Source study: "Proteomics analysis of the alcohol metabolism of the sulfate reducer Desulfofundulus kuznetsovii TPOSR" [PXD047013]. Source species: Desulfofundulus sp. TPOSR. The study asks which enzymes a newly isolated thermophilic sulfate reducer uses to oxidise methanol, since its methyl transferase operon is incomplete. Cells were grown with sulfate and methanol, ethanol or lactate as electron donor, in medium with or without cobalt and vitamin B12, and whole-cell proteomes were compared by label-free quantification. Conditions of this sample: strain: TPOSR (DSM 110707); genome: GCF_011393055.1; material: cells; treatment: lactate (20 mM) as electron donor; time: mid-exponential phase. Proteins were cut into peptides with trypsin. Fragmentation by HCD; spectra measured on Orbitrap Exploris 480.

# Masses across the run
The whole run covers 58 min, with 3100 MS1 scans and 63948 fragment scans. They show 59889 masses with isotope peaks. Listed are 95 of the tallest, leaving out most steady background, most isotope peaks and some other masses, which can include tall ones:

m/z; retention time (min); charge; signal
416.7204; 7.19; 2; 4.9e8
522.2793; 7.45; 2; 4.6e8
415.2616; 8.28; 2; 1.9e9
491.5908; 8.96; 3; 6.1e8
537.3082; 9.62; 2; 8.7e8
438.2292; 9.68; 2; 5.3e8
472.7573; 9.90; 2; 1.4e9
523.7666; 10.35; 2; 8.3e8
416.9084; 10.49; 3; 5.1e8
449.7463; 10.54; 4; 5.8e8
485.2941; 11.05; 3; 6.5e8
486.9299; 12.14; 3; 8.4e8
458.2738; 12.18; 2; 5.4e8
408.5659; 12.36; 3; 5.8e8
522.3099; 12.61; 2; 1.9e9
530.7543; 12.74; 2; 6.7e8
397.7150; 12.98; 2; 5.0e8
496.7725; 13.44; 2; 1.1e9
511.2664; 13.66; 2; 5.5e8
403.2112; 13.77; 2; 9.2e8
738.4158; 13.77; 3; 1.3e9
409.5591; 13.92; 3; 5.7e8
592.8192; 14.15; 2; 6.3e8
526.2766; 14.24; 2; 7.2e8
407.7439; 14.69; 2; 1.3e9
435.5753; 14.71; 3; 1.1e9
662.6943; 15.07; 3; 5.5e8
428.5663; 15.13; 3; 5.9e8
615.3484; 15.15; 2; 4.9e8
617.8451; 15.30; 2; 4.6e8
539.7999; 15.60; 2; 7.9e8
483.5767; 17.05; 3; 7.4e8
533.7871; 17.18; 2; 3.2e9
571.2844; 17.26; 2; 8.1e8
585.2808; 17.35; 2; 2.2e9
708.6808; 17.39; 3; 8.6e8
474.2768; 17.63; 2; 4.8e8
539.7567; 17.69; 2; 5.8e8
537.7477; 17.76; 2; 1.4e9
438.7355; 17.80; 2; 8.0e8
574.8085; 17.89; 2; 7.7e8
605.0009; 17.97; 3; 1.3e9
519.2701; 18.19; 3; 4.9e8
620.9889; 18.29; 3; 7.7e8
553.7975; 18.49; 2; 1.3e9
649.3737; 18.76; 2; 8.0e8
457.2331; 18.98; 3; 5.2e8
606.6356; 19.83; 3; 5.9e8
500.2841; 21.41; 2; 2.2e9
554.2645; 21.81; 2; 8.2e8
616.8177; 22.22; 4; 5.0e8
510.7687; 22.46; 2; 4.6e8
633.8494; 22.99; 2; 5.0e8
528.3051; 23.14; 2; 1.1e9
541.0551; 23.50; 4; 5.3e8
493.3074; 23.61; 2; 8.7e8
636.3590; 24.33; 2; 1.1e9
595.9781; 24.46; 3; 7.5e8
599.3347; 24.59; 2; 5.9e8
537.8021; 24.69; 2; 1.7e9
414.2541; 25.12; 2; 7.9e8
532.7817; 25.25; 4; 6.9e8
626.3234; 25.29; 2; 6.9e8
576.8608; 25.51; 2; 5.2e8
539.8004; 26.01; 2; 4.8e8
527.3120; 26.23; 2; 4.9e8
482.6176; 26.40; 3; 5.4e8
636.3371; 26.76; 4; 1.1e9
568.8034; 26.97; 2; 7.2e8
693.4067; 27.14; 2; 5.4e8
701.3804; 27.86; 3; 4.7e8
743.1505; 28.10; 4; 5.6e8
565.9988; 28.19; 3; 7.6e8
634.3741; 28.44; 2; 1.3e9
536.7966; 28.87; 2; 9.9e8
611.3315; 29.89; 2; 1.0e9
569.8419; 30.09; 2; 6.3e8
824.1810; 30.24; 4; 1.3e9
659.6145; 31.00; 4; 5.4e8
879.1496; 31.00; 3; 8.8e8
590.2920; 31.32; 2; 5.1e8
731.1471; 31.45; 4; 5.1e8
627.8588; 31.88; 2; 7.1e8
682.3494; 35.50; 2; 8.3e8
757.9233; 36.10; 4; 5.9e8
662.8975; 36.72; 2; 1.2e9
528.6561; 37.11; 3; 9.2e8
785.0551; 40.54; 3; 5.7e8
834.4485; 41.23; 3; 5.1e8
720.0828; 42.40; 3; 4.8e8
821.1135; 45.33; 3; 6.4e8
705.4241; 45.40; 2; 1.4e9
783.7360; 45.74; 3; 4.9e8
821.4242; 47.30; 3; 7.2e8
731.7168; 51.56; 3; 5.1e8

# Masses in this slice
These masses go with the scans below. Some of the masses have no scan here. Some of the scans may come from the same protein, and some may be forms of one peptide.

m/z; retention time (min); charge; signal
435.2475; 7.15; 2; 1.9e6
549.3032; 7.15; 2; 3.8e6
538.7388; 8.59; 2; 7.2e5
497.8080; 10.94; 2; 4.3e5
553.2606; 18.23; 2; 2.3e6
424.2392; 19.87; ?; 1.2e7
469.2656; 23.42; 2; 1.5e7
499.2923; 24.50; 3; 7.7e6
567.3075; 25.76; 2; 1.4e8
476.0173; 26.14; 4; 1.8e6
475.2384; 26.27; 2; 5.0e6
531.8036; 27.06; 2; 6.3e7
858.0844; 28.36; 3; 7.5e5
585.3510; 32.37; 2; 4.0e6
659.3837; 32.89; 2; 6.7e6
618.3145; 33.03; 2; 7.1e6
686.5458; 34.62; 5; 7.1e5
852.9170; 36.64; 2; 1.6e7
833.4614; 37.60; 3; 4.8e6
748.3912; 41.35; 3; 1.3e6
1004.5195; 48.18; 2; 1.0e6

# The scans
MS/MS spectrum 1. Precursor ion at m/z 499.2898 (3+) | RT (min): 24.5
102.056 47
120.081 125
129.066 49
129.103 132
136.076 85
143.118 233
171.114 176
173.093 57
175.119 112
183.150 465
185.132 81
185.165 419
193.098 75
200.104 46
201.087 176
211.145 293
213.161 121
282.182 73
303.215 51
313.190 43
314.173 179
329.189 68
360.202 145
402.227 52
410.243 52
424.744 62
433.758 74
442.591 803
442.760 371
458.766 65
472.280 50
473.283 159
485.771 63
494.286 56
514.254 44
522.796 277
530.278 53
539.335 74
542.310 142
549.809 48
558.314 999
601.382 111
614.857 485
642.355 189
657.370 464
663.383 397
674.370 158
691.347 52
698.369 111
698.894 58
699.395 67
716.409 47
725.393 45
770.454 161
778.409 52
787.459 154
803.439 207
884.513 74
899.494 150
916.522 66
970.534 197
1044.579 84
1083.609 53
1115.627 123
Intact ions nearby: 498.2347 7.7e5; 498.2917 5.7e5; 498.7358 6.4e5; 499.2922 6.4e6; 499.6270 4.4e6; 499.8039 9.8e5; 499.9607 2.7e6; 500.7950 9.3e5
Proposed sequence: unassigned

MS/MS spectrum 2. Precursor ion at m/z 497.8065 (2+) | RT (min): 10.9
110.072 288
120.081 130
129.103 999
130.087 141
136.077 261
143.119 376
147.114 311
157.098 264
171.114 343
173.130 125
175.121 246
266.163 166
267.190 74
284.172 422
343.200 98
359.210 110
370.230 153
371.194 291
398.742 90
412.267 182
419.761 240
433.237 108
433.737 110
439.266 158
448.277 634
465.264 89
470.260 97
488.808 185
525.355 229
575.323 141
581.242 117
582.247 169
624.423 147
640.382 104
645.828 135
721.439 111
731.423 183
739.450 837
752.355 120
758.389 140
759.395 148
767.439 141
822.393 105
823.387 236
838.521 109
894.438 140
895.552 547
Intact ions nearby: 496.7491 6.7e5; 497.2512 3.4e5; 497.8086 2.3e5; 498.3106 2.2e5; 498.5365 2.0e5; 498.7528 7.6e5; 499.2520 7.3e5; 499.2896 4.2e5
Proposed sequence: VGVDVIKHK
Estimated confidence: firm
From: Signal recognition particle receptor FtsY (ftsY, A0A1M6EKG7, Desulfofundulus thermosubterraneus)
What each peak is: H immonium 110.07, a2 129.10, y1-17 130.09, y1 147.11, b2 157.10, y2-18 266.16, y2 284.17, a4 343.20, y6^2 370.23, b4 371.19, y3 412.27, y7^2 419.76, y8-18^2 439.27, y8^2 448.28, b5 470.26, p-18^2 488.81, y4 525.36, y5 624.42, y6-18 721.44, y6 739.45, y7 838.52, y8 895.55

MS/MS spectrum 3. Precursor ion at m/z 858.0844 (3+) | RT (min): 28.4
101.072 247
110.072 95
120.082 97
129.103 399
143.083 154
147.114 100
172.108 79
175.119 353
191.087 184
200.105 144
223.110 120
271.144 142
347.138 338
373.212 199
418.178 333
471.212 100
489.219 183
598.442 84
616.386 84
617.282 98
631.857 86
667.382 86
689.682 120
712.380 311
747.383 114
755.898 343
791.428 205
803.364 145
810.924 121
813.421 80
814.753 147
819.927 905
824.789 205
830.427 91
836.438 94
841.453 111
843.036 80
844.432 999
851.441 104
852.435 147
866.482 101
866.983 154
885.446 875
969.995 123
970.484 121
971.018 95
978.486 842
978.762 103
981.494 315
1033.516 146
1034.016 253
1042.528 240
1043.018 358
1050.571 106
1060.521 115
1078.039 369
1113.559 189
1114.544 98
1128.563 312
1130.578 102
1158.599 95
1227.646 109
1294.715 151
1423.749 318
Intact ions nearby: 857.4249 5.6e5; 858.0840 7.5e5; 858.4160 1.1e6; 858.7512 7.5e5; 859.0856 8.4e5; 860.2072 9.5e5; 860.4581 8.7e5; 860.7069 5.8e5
Proposed sequence: SMQAAQWMGASPVVFHPGTGGGKDR
Estimated confidence: firm
From: Deoxyribonuclease-4 (SAMN02745219_03045, A0A1M6L4C7, Desulfofundulus thermosubterraneus)
What each peak is: Q immonium 101.07, H immonium 110.07, F immonium 120.08, int(AA) 143.08, int(QA-28) 172.11, y1 175.12, a2 191.09, int(QA) 200.11, int(QAA) 271.14, b3 347.14, b4 418.18, b5-18 471.21, b5 489.22, b6 617.28, y14^2 712.38, y8 747.38, y15^2 755.90, y16^2 791.43, b7 803.36, y17-18^2 810.92, y17^2 819.93, y9 844.43, y18^2 885.45, y19^2 978.49, y10 981.49, y20-18^2 1033.52, y20-17^2 1034.02, y20^2 1042.53, y21^2 1078.04, y22^2 1113.56, y11 1128.56, y12 1227.65, y14 1423.75

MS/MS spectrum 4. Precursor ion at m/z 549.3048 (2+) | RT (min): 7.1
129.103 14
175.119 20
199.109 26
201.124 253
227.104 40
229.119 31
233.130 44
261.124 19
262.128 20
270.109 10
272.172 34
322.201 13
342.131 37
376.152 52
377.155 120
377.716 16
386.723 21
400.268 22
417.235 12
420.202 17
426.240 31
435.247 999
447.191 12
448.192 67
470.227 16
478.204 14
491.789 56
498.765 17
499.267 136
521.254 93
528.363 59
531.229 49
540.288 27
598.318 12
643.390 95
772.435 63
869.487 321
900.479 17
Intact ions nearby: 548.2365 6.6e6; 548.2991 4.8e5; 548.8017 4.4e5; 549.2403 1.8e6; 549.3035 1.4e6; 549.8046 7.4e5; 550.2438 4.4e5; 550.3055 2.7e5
Proposed sequence: DIPEDKKPR
Estimated confidence: firm
From: a variant or close relative of Iron complex transport system substrate-binding protein (SAMN02745219_00732, A0A1M6CRB7, Desulfofundulus thermosubterraneus)
What each peak is: y1 175.12, int(PE-28) 199.11, a2 201.12, int(PE) 227.10, b2 229.12, y2 272.17, y5^2 322.20, int(PED) 342.13, y6-18^2 377.72, y6^2 386.72, y3 400.27, y7-18^2 426.24, y7^2 435.25, int(PEDK) 470.23, y8^2 491.79, y4 528.36, int(PEDKK) 598.32, y5 643.39, y6 772.44, y7 869.49

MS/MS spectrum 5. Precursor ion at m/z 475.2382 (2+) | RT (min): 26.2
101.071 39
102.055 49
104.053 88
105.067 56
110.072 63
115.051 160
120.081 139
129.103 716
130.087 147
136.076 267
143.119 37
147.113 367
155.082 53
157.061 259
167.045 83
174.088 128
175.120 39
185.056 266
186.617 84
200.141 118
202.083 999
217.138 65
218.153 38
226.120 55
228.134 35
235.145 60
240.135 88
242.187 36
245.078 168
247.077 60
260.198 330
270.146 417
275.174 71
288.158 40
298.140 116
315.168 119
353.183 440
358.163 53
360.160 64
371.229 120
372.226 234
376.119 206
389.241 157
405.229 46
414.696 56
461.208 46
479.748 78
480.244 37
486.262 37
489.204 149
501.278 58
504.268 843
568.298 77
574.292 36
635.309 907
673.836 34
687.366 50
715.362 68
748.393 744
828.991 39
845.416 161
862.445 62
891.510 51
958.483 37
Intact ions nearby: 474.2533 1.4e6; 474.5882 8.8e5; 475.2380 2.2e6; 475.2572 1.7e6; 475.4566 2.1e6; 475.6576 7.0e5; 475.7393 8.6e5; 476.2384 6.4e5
Proposed sequence: SNLMDELK
Estimated confidence: firm
From: Signal recognition particle receptor FtsY (ftsY, A0A1M6EKG7, Desulfofundulus thermosubterraneus)
What each peak is: E immonium 102.06, M immonium 104.05, y1-18 129.10, y1-17 130.09, y1 147.11, a2 174.09, b2-17 185.06, int(NL-28) 200.14, b2 202.08, int(NL) 228.13, y2-18 242.19, int(DE) 245.08, int(MD) 247.08, y2 260.20, b3-17 298.14, b3 315.17, int(DEL) 358.16, int(LMD) 360.16, y3-18 371.23, int(MDE) 376.12, y3 389.24, y4-18 486.26, int(LMDE) 489.20, y4 504.27, y5 635.31, y6 748.39, y7-17 845.42, y7 862.45

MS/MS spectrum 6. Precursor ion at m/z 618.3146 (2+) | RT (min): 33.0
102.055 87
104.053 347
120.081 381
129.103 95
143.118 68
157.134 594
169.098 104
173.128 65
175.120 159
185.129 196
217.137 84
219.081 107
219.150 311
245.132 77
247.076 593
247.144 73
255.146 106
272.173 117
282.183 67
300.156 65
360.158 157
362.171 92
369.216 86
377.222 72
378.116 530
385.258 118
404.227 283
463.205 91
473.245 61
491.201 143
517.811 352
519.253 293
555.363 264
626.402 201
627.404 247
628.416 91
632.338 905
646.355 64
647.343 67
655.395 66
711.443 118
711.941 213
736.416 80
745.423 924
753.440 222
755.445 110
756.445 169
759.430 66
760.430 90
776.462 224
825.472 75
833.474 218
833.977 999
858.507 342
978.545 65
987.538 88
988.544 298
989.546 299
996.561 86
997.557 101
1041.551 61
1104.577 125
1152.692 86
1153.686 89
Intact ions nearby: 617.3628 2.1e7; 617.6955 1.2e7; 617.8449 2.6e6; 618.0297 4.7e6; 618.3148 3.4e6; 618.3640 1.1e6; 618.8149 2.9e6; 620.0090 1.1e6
Proposed sequence: no peptide assigned

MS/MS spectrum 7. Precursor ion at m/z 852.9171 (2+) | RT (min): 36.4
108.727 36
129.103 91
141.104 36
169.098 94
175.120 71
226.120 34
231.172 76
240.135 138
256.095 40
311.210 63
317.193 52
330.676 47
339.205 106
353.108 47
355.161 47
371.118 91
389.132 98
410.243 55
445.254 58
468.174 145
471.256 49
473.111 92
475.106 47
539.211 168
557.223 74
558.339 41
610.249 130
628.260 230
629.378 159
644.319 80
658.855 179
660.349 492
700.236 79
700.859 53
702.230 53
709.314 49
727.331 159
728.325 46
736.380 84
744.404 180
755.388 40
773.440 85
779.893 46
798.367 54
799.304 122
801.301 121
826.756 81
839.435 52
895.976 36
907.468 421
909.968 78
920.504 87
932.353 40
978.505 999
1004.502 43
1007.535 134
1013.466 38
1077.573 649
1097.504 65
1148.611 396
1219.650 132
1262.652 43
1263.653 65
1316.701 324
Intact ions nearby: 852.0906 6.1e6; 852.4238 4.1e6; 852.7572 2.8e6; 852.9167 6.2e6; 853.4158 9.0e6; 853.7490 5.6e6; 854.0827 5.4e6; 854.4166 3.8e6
Proposed sequence: EGSDPAAVAYDALQAAR
Estimated confidence: firm
From: Signal recognition particle receptor FtsY (ftsY, A0A1M6EKG7, Desulfofundulus thermosubterraneus)
What each peak is: int(PA-28) 141.10, int(PA) 169.10, y1 175.12, int(PAA) 240.14, b3-18 256.10, y3 317.19, int(PAAV) 339.21, int(DPAA) 355.16, b4-18 371.12, b4 389.13, int(PAAVA) 410.24, y4 445.25, b5-18 468.17, b6-18 539.21, b6 557.22, y5 558.34, b7-18 610.25, b7 628.26, y6 629.38, y13^2 658.86, b8-18 709.31, b8 727.33, y7 744.40, b9 798.37, y8 907.47, y9 978.51, y10 1077.57, y11 1148.61, y12 1219.65, y13 1316.70

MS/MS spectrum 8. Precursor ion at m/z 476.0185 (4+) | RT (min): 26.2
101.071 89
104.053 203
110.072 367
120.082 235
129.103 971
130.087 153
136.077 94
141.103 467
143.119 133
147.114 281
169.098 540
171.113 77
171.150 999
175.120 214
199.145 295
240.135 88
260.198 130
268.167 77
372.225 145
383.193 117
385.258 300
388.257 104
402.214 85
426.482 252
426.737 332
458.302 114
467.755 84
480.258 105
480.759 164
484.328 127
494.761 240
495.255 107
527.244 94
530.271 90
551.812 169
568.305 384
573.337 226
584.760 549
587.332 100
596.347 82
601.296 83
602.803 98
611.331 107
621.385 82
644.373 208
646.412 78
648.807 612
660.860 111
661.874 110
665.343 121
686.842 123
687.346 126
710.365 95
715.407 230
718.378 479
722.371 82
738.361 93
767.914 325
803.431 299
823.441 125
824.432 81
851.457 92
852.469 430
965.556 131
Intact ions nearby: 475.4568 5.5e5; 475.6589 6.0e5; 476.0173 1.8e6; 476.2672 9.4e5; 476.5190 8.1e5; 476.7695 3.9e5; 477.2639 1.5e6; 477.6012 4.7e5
Proposed sequence: VVPAVDFAHLHAAGQGALK
Estimated confidence: firm
From: Deoxyribonuclease-4 (SAMN02745219_03045, A0A1M6L4C7, Desulfofundulus thermosubterraneus)
What each peak is: Q immonium 101.07, H immonium 110.07, F immonium 120.08, y1-18 129.10, y1-17 130.09, int(PA-28) 141.10, int(AV-28) 143.12, y1 147.11, int(PA) 169.10, int(AV) 171.11, a2 171.15, b2 199.15, y2 260.20, int(VPA) 268.17, int(PAVD) 383.19, y4 388.26, y17^4 426.48, y9^2 426.74, y11^2 551.81, y17^3 568.31, y6 573.34, y12^2 587.33, int(PAVDFA) 601.30, y7 644.37, y13^2 660.86, y8 715.41, y14^2 718.38, y15^2 767.91, y16^2 803.43, y9 852.47, y10 965.56

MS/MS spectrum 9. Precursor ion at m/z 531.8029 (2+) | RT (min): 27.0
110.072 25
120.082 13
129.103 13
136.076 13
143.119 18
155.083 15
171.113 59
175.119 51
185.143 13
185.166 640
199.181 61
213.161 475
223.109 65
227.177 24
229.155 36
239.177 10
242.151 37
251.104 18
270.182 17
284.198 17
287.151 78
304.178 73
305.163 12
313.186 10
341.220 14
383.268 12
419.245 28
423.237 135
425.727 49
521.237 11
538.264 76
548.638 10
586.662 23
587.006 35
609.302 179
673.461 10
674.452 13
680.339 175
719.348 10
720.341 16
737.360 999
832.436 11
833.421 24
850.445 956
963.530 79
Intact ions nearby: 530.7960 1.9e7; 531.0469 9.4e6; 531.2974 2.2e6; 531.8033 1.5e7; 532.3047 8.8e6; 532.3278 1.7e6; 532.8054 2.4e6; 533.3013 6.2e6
Proposed sequence: VILGAADTFR
Estimated confidence: firm
From: Signal recognition particle receptor FtsY (ftsY, A0A1M6EKG7, Desulfofundulus thermosubterraneus)
What each peak is: F immonium 120.08, int(LG-28) 143.12, int(LG) 171.11, y1 175.12, a2 185.17, int(IL-28) 199.18, b2 213.16, int(IL) 227.18, int(LGA) 242.15, int(ILG) 284.20, y2-18 304.18, y2-17 305.16, int(LGAA) 313.19, b4 383.27, y3 423.24, y8^2 425.73, y4-17 521.24, y4 538.26, y5 609.30, y6 680.34, y7-18 719.35, y7-17 720.34, y7 737.36, y8-18 832.44, y8-17 833.42, y8 850.45, y9 963.53

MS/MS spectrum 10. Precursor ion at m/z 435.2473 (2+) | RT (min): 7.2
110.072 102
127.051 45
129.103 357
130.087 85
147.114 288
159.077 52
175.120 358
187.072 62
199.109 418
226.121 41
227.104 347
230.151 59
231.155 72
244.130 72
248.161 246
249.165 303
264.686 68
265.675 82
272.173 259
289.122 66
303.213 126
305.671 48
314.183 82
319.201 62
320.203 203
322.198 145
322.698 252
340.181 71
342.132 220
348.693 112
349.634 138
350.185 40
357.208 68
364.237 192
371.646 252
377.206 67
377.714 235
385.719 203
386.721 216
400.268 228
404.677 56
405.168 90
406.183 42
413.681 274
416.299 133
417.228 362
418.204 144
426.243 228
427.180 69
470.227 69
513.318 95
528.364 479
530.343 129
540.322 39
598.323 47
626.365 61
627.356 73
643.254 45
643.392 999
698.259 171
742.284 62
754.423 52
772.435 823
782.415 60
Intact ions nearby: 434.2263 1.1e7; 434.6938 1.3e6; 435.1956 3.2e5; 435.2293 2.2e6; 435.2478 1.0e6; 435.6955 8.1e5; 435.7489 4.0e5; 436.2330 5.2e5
Against scan 4, this peptide measures about 228.12 Da lighter. The two peak together, so the shorter may have broken off the longer in the ion source. The peaks in common include scan 4's y1, y2, y3, y4, y5, y5^2, y6 and y6^2.
Proposed sequence: PEDKKPR
Estimated confidence: firm
From: a variant or close relative of Iron complex transport system substrate-binding protein (SAMN02745219_00732, A0A1M6CRB7, Desulfofundulus thermosubterraneus)
What each peak is: y1 175.12, a2 199.11, b2 227.10, int(DK) 244.13, y4^2 264.69, y2 272.17, y5^2 322.20, b3 342.13, y6-18^2 377.71, y6^2 386.72, y3 400.27, p-18^2 426.24, b4 470.23, y4 528.36, b5 598.32, y5-17 626.37, y5 643.39, y6-18 754.42, y6 772.44

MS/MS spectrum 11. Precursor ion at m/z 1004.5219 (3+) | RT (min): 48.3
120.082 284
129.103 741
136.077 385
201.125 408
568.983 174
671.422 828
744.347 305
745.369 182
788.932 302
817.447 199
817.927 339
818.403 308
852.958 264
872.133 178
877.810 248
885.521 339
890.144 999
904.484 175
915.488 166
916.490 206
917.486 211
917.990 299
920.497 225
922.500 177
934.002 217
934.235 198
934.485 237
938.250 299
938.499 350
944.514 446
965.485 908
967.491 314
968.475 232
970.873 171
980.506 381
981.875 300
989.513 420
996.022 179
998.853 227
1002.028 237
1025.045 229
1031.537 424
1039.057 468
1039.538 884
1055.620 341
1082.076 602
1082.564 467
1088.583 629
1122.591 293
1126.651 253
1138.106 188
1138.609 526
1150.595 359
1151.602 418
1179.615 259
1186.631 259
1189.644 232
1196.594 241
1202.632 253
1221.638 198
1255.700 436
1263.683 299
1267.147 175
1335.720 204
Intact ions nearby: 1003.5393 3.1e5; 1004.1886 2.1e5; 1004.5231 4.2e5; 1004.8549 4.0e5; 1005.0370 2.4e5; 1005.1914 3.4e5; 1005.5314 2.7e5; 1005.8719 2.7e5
Proposed sequence: DIDPAQKADEIYQFLLGKPVYEQMAK picked at isotope +1
Estimated confidence: tentative
From: Iron complex transport system substrate-binding protein (SAMN02745219_00732, A0A1M6CRB7, Desulfofundulus thermosubterraneus), if the peptide is right
What each peak is: F immonium 120.08, y1-18 129.10, Y immonium 136.08, a2 201.13, b13^2 744.35, y14-18^2 817.45, y14-17^2 817.93, y8 965.49, y10 1150.60, y10+i 1151.60, b11 1196.59, y11 1263.68

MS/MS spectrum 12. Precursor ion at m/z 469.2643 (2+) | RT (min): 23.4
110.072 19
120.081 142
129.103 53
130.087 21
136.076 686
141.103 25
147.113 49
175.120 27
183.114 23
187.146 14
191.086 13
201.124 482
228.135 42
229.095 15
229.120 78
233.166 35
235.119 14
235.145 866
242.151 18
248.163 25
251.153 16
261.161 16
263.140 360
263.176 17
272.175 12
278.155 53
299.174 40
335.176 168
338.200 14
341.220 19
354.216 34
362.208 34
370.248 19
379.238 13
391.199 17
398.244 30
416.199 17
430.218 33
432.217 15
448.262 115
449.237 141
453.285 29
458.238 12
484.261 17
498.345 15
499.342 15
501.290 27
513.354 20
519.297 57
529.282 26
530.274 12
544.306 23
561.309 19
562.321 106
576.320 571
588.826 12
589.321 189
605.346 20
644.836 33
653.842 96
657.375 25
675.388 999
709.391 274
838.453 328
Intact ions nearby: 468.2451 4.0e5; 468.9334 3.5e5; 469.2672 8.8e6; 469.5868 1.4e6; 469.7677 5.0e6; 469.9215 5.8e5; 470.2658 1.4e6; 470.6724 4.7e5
Proposed sequence: VYVGALGMK
Estimated confidence: firm
From: Iron complex transport system substrate-binding protein (SAMN02745219_00732, A0A1M6CRB7, Desulfofundulus thermosubterraneus)
What each peak is: y1-18 129.10, y1-17 130.09, Y immonium 136.08, y1 147.11, int(VGA) 228.14, a2 235.15, int(GAL) 242.15, b2 263.14, y2 278.16, int(GALG) 299.17, y3 335.18, y7^2 338.20, int(VGAL) 341.22, b3 362.21, int(YVGA) 391.20, y4 448.26, y5 519.30, y6 576.32, y7 675.39, y8 838.45

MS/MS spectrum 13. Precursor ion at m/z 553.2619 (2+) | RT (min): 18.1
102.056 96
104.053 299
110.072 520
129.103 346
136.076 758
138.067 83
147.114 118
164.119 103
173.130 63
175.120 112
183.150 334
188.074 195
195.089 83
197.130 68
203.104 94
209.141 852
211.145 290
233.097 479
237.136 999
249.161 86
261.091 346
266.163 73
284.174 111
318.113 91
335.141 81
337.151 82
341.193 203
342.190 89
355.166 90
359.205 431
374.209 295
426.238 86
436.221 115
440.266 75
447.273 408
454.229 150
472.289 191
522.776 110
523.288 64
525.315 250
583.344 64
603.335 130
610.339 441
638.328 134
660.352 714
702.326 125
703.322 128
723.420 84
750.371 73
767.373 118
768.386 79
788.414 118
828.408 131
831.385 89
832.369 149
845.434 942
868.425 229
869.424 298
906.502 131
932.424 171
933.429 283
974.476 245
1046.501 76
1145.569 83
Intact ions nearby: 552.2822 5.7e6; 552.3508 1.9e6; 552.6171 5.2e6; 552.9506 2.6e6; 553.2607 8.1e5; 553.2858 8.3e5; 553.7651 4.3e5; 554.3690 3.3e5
Proposed sequence: MEGQGMLPSR
Estimated confidence: firm
From: ABC-2 type transport system permease protein (SAMN02745219_02156, A0A1M6HZP4, Desulfofundulus thermosubterraneus)
What each peak is: E immonium 102.06, M immonium 104.05, y1 175.12, a2 233.10, b2 261.09, b3 318.11, y3-18 341.19, y3 359.21, y4 472.29, y5 603.34, y6 660.35, y7 788.41, y8-17 828.41, y8 845.43, y9 974.48
Another precursor seems to contribute: HVPIYITEDM(+15.99)VGHK/3 at m/z 552.28, with y1 147.11, b2 237.14, y2 284.17, y4 440.27, b4 447.27, b5 610.34, y6 702.33, b6 723.42, y8 932.42

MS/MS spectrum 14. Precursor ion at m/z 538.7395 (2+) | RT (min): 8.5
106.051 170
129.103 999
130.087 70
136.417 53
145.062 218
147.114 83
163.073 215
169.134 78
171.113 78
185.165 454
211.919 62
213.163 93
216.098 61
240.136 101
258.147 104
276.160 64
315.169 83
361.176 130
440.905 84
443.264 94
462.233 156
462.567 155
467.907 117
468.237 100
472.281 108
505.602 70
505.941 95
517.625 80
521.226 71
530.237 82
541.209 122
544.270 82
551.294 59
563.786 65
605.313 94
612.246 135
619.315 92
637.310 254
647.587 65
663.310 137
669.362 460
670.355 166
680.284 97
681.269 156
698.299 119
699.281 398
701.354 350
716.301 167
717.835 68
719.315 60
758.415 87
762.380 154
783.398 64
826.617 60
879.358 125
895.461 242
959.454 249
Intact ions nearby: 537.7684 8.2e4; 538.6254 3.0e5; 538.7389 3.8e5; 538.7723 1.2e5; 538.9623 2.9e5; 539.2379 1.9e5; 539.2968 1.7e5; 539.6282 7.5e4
Proposed sequence: QYEHASPTGS
Estimated confidence: fair
From: ABC-2 type transport system permease protein (SAMN02745219_02156, A0A1M6HZP4, Desulfofundulus thermosubterraneus), if the peptide is right
What each peak is: y1 106.05, y2-18 145.06, y2 163.07, y4 361.18, b4-17 541.21, b5-17 612.25, b6-18 698.30, b6-17 699.28, b6 716.30

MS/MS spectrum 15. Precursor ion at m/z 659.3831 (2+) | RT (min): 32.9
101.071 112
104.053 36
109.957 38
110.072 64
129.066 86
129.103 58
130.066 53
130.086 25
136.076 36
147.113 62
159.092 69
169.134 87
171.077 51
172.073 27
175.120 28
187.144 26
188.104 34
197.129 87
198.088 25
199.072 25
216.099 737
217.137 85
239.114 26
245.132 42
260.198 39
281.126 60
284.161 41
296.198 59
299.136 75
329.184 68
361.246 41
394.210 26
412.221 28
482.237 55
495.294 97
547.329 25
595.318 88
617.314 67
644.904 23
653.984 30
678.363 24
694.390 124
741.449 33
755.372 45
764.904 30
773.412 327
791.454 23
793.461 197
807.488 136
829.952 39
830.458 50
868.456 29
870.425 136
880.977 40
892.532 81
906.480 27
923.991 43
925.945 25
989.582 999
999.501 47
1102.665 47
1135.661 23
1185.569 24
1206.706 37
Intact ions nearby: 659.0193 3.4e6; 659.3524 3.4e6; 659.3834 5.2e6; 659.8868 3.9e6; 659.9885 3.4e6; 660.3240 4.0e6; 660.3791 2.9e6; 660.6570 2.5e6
Proposed sequence: TNIPVVVLSYGR
Estimated confidence: firm
From: a variant or close relative of Iron complex transport system substrate-binding protein (SAMN02745219_00732, A0A1M6CRB7, Desulfofundulus thermosubterraneus)
What each peak is: Y immonium 136.08, int(PV-28) 169.13, y1 175.12, a2 188.10, int(PV) 197.13, b2-18 198.09, b2-17 199.07, b2 216.10, int(PVV) 296.20, b3 329.18, y4 482.24, y9^2 495.29, y5 595.32, y6 694.39, y7 793.46, y8 892.53, y9 989.58, y10 1102.67

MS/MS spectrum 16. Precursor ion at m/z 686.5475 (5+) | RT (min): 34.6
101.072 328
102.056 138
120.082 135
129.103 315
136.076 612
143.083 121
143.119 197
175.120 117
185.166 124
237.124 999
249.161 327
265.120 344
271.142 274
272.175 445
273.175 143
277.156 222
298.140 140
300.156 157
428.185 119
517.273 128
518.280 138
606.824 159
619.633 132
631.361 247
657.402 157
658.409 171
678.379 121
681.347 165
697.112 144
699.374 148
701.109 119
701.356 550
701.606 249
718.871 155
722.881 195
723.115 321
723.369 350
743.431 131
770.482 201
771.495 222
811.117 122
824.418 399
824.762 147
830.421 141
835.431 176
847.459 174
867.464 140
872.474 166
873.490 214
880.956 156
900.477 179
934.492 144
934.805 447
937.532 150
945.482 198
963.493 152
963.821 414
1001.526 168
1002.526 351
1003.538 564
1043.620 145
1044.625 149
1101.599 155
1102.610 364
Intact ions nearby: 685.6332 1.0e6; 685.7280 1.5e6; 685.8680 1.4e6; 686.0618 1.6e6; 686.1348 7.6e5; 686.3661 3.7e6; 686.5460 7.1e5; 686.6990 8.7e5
Proposed sequence: unidentified

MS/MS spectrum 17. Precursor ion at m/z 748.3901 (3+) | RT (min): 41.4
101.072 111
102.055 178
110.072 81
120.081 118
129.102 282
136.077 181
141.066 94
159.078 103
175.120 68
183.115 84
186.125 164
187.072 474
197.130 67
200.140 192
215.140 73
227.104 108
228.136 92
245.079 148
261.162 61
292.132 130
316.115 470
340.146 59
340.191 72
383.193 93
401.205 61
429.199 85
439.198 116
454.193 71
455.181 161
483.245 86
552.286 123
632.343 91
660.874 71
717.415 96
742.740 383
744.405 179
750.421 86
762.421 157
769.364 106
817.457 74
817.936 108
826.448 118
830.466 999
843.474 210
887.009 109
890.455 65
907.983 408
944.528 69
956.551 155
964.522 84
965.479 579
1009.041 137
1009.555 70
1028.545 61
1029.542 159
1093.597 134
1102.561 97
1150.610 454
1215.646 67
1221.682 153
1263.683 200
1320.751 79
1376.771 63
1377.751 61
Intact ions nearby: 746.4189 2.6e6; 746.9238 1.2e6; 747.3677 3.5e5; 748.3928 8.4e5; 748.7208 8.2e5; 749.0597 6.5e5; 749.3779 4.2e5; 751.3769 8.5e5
Proposed sequence: ADEIYQFLLGKPVYEQMAK
Estimated confidence: firm
From: Iron complex transport system substrate-binding protein (SAMN02745219_00732, A0A1M6CRB7, Desulfofundulus thermosubterraneus)
What each peak is: Q immonium 101.07, E immonium 102.06, F immonium 120.08, y1-18 129.10, Y immonium 136.08, a2 159.08, b2 187.07, y2-18 200.14, b3 316.12, a4 401.21, b4 429.20, int(YQF) 439.20, y8^2 483.25, int(IYQF) 552.29, y11^2 632.34, y13^2 762.42, y6 769.36, y14-18^2 817.46, y14-17^2 817.94, y14^2 826.45, y15^2 907.98, y16^2 964.52, y8 965.48, y10 1150.61, y11 1263.68, y12 1376.77

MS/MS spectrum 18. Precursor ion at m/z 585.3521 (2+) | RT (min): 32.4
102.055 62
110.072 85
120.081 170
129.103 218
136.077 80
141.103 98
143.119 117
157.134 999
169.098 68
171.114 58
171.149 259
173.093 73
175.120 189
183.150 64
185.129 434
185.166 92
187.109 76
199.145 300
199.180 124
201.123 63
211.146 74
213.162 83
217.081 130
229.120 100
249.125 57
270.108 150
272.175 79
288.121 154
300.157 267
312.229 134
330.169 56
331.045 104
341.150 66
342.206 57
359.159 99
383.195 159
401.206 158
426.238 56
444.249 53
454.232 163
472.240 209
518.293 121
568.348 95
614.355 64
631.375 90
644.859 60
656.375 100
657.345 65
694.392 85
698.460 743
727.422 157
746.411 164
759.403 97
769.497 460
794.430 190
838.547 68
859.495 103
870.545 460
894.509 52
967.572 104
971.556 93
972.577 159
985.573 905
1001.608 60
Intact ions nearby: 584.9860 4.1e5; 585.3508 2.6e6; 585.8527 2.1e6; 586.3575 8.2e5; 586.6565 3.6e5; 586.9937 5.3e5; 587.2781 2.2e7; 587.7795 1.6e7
Proposed sequence: ALDTALPLSLR
Estimated confidence: firm
From: ABC-2 type transport system permease protein (SAMN02745219_02156, A0A1M6HZP4, Desulfofundulus thermosubterraneus)
What each peak is: a2 157.13, int(TA) 173.09, y1 175.12, int(LP-28) 183.15, b2 185.13, int(LS) 201.12, int(LP) 211.15, int(DT) 217.08, int(LD) 229.12, int(DTA-18) 270.11, int(DTA) 288.12, b3 300.16, int(LDT) 330.17, b4-18 383.20, b4 401.21, a5 444.25, b5-18 454.23, b5 472.24, y5-17 568.35, y6 698.46, y7 769.50, y8 870.55, y9 985.57

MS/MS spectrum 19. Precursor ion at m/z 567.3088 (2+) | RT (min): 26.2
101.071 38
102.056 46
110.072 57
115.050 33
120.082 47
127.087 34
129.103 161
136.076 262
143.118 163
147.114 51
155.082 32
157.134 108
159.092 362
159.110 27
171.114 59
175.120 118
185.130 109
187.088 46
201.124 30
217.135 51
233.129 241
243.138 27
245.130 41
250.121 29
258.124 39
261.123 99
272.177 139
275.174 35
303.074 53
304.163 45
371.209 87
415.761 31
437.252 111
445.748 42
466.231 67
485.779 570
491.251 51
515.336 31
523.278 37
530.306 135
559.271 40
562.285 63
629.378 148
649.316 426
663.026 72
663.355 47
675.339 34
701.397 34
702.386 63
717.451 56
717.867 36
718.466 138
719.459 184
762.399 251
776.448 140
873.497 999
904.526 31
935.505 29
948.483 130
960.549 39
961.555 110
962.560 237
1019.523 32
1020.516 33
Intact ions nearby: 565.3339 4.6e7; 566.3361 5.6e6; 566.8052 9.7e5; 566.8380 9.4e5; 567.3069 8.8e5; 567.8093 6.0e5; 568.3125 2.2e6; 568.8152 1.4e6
Proposed sequence: YPPFVAVNAR
Estimated confidence: firm
From: Iron complex transport system substrate-binding protein (SAMN02745219_00732, A0A1M6CRB7, Desulfofundulus thermosubterraneus)
What each peak is: F immonium 120.08, Y immonium 136.08, int(VA-28) 143.12, int(VA) 171.11, y1 175.12, int(PF-28) 217.14, a2 233.13, int(PF) 245.13, b2 261.12, y8^2 437.25, y9^2 485.78, y5 530.31, y6 629.38, y7 776.45, y8 873.50

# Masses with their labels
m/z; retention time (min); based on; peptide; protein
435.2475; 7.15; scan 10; PEDKKPR; a variant or close relative of Iron complex transport system substrate-binding protein (A0A1M6CRB7)
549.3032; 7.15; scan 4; DIPEDKKPR; a variant or close relative of Iron complex transport system substrate-binding protein (A0A1M6CRB7)
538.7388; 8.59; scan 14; QYEHASPTGS (uncertain); ABC-2 type transport system permease protein (A0A1M6HZP4), if the peptide is right
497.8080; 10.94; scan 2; VGVDVIKHK; ftsY
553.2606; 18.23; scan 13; MEGQGMLPSR; ABC-2 type transport system permease protein (A0A1M6HZP4)
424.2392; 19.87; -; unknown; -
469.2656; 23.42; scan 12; VYVGALGMK; Iron complex transport system substrate-binding protein (A0A1M6CRB7)
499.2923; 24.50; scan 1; unknown; -
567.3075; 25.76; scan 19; YPPFVAVNAR; Iron complex transport system substrate-binding protein (A0A1M6CRB7)
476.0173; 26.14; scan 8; VVPAVDFAHLHAAGQGALK; Deoxyribonuclease-4 (A0A1M6L4C7)
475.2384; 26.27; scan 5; SNLMDELK; ftsY
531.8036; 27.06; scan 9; VILGAADTFR; ftsY
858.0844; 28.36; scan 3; SMQAAQWMGASPVVFHPGTGGGKDR; Deoxyribonuclease-4 (A0A1M6L4C7)
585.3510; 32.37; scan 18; ALDTALPLSLR; ABC-2 type transport system permease protein (A0A1M6HZP4)
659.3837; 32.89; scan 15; TNIPVVVLSYGR; a variant or close relative of Iron complex transport system substrate-binding protein (A0A1M6CRB7)
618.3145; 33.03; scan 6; unknown; -
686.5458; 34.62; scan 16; unknown; -
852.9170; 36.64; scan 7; EGSDPAAVAYDALQAAR; ftsY
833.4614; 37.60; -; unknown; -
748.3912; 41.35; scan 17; ADEIYQFLLGKPVYEQMAK; Iron complex transport system substrate-binding protein (A0A1M6CRB7)
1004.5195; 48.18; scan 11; DIDPAQKADEIYQFLLGKPVYEQMAK picked at isotope +1 (uncertain); Iron complex transport system substrate-binding protein (A0A1M6CRB7), if the peptide is right

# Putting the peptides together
- Scans 2, 5, 7 and 9: 4 peptides of Signal recognition particle receptor FtsY (ftsY, A0A1M6EKG7, Desulfofundulus thermosubterraneus). These scans cover residues 132-141, 155-180 and 199-206 of its 303 residues.
- Scans 3 and 8: 2 peptides of Deoxyribonuclease-4 (SAMN02745219_03045, A0A1M6L4C7, Desulfofundulus thermosubterraneus). These scans cover residues 94-118 and 173-191 of its 288 residues.
- Scans 4, 10, 12, 15, 17 and 19: 6 peptides of Iron complex transport system substrate-binding protein (SAMN02745219_00732, A0A1M6CRB7, Desulfofundulus thermosubterraneus) or of its close relatives. Scan 11 may belong here too.
- Scans 13 and 18: 2 peptides of ABC-2 type transport system permease protein (SAMN02745219_02156, A0A1M6HZP4, Desulfofundulus thermosubterraneus). These scans cover residues 157-177 of its 395 residues. Scan 14 may belong here too.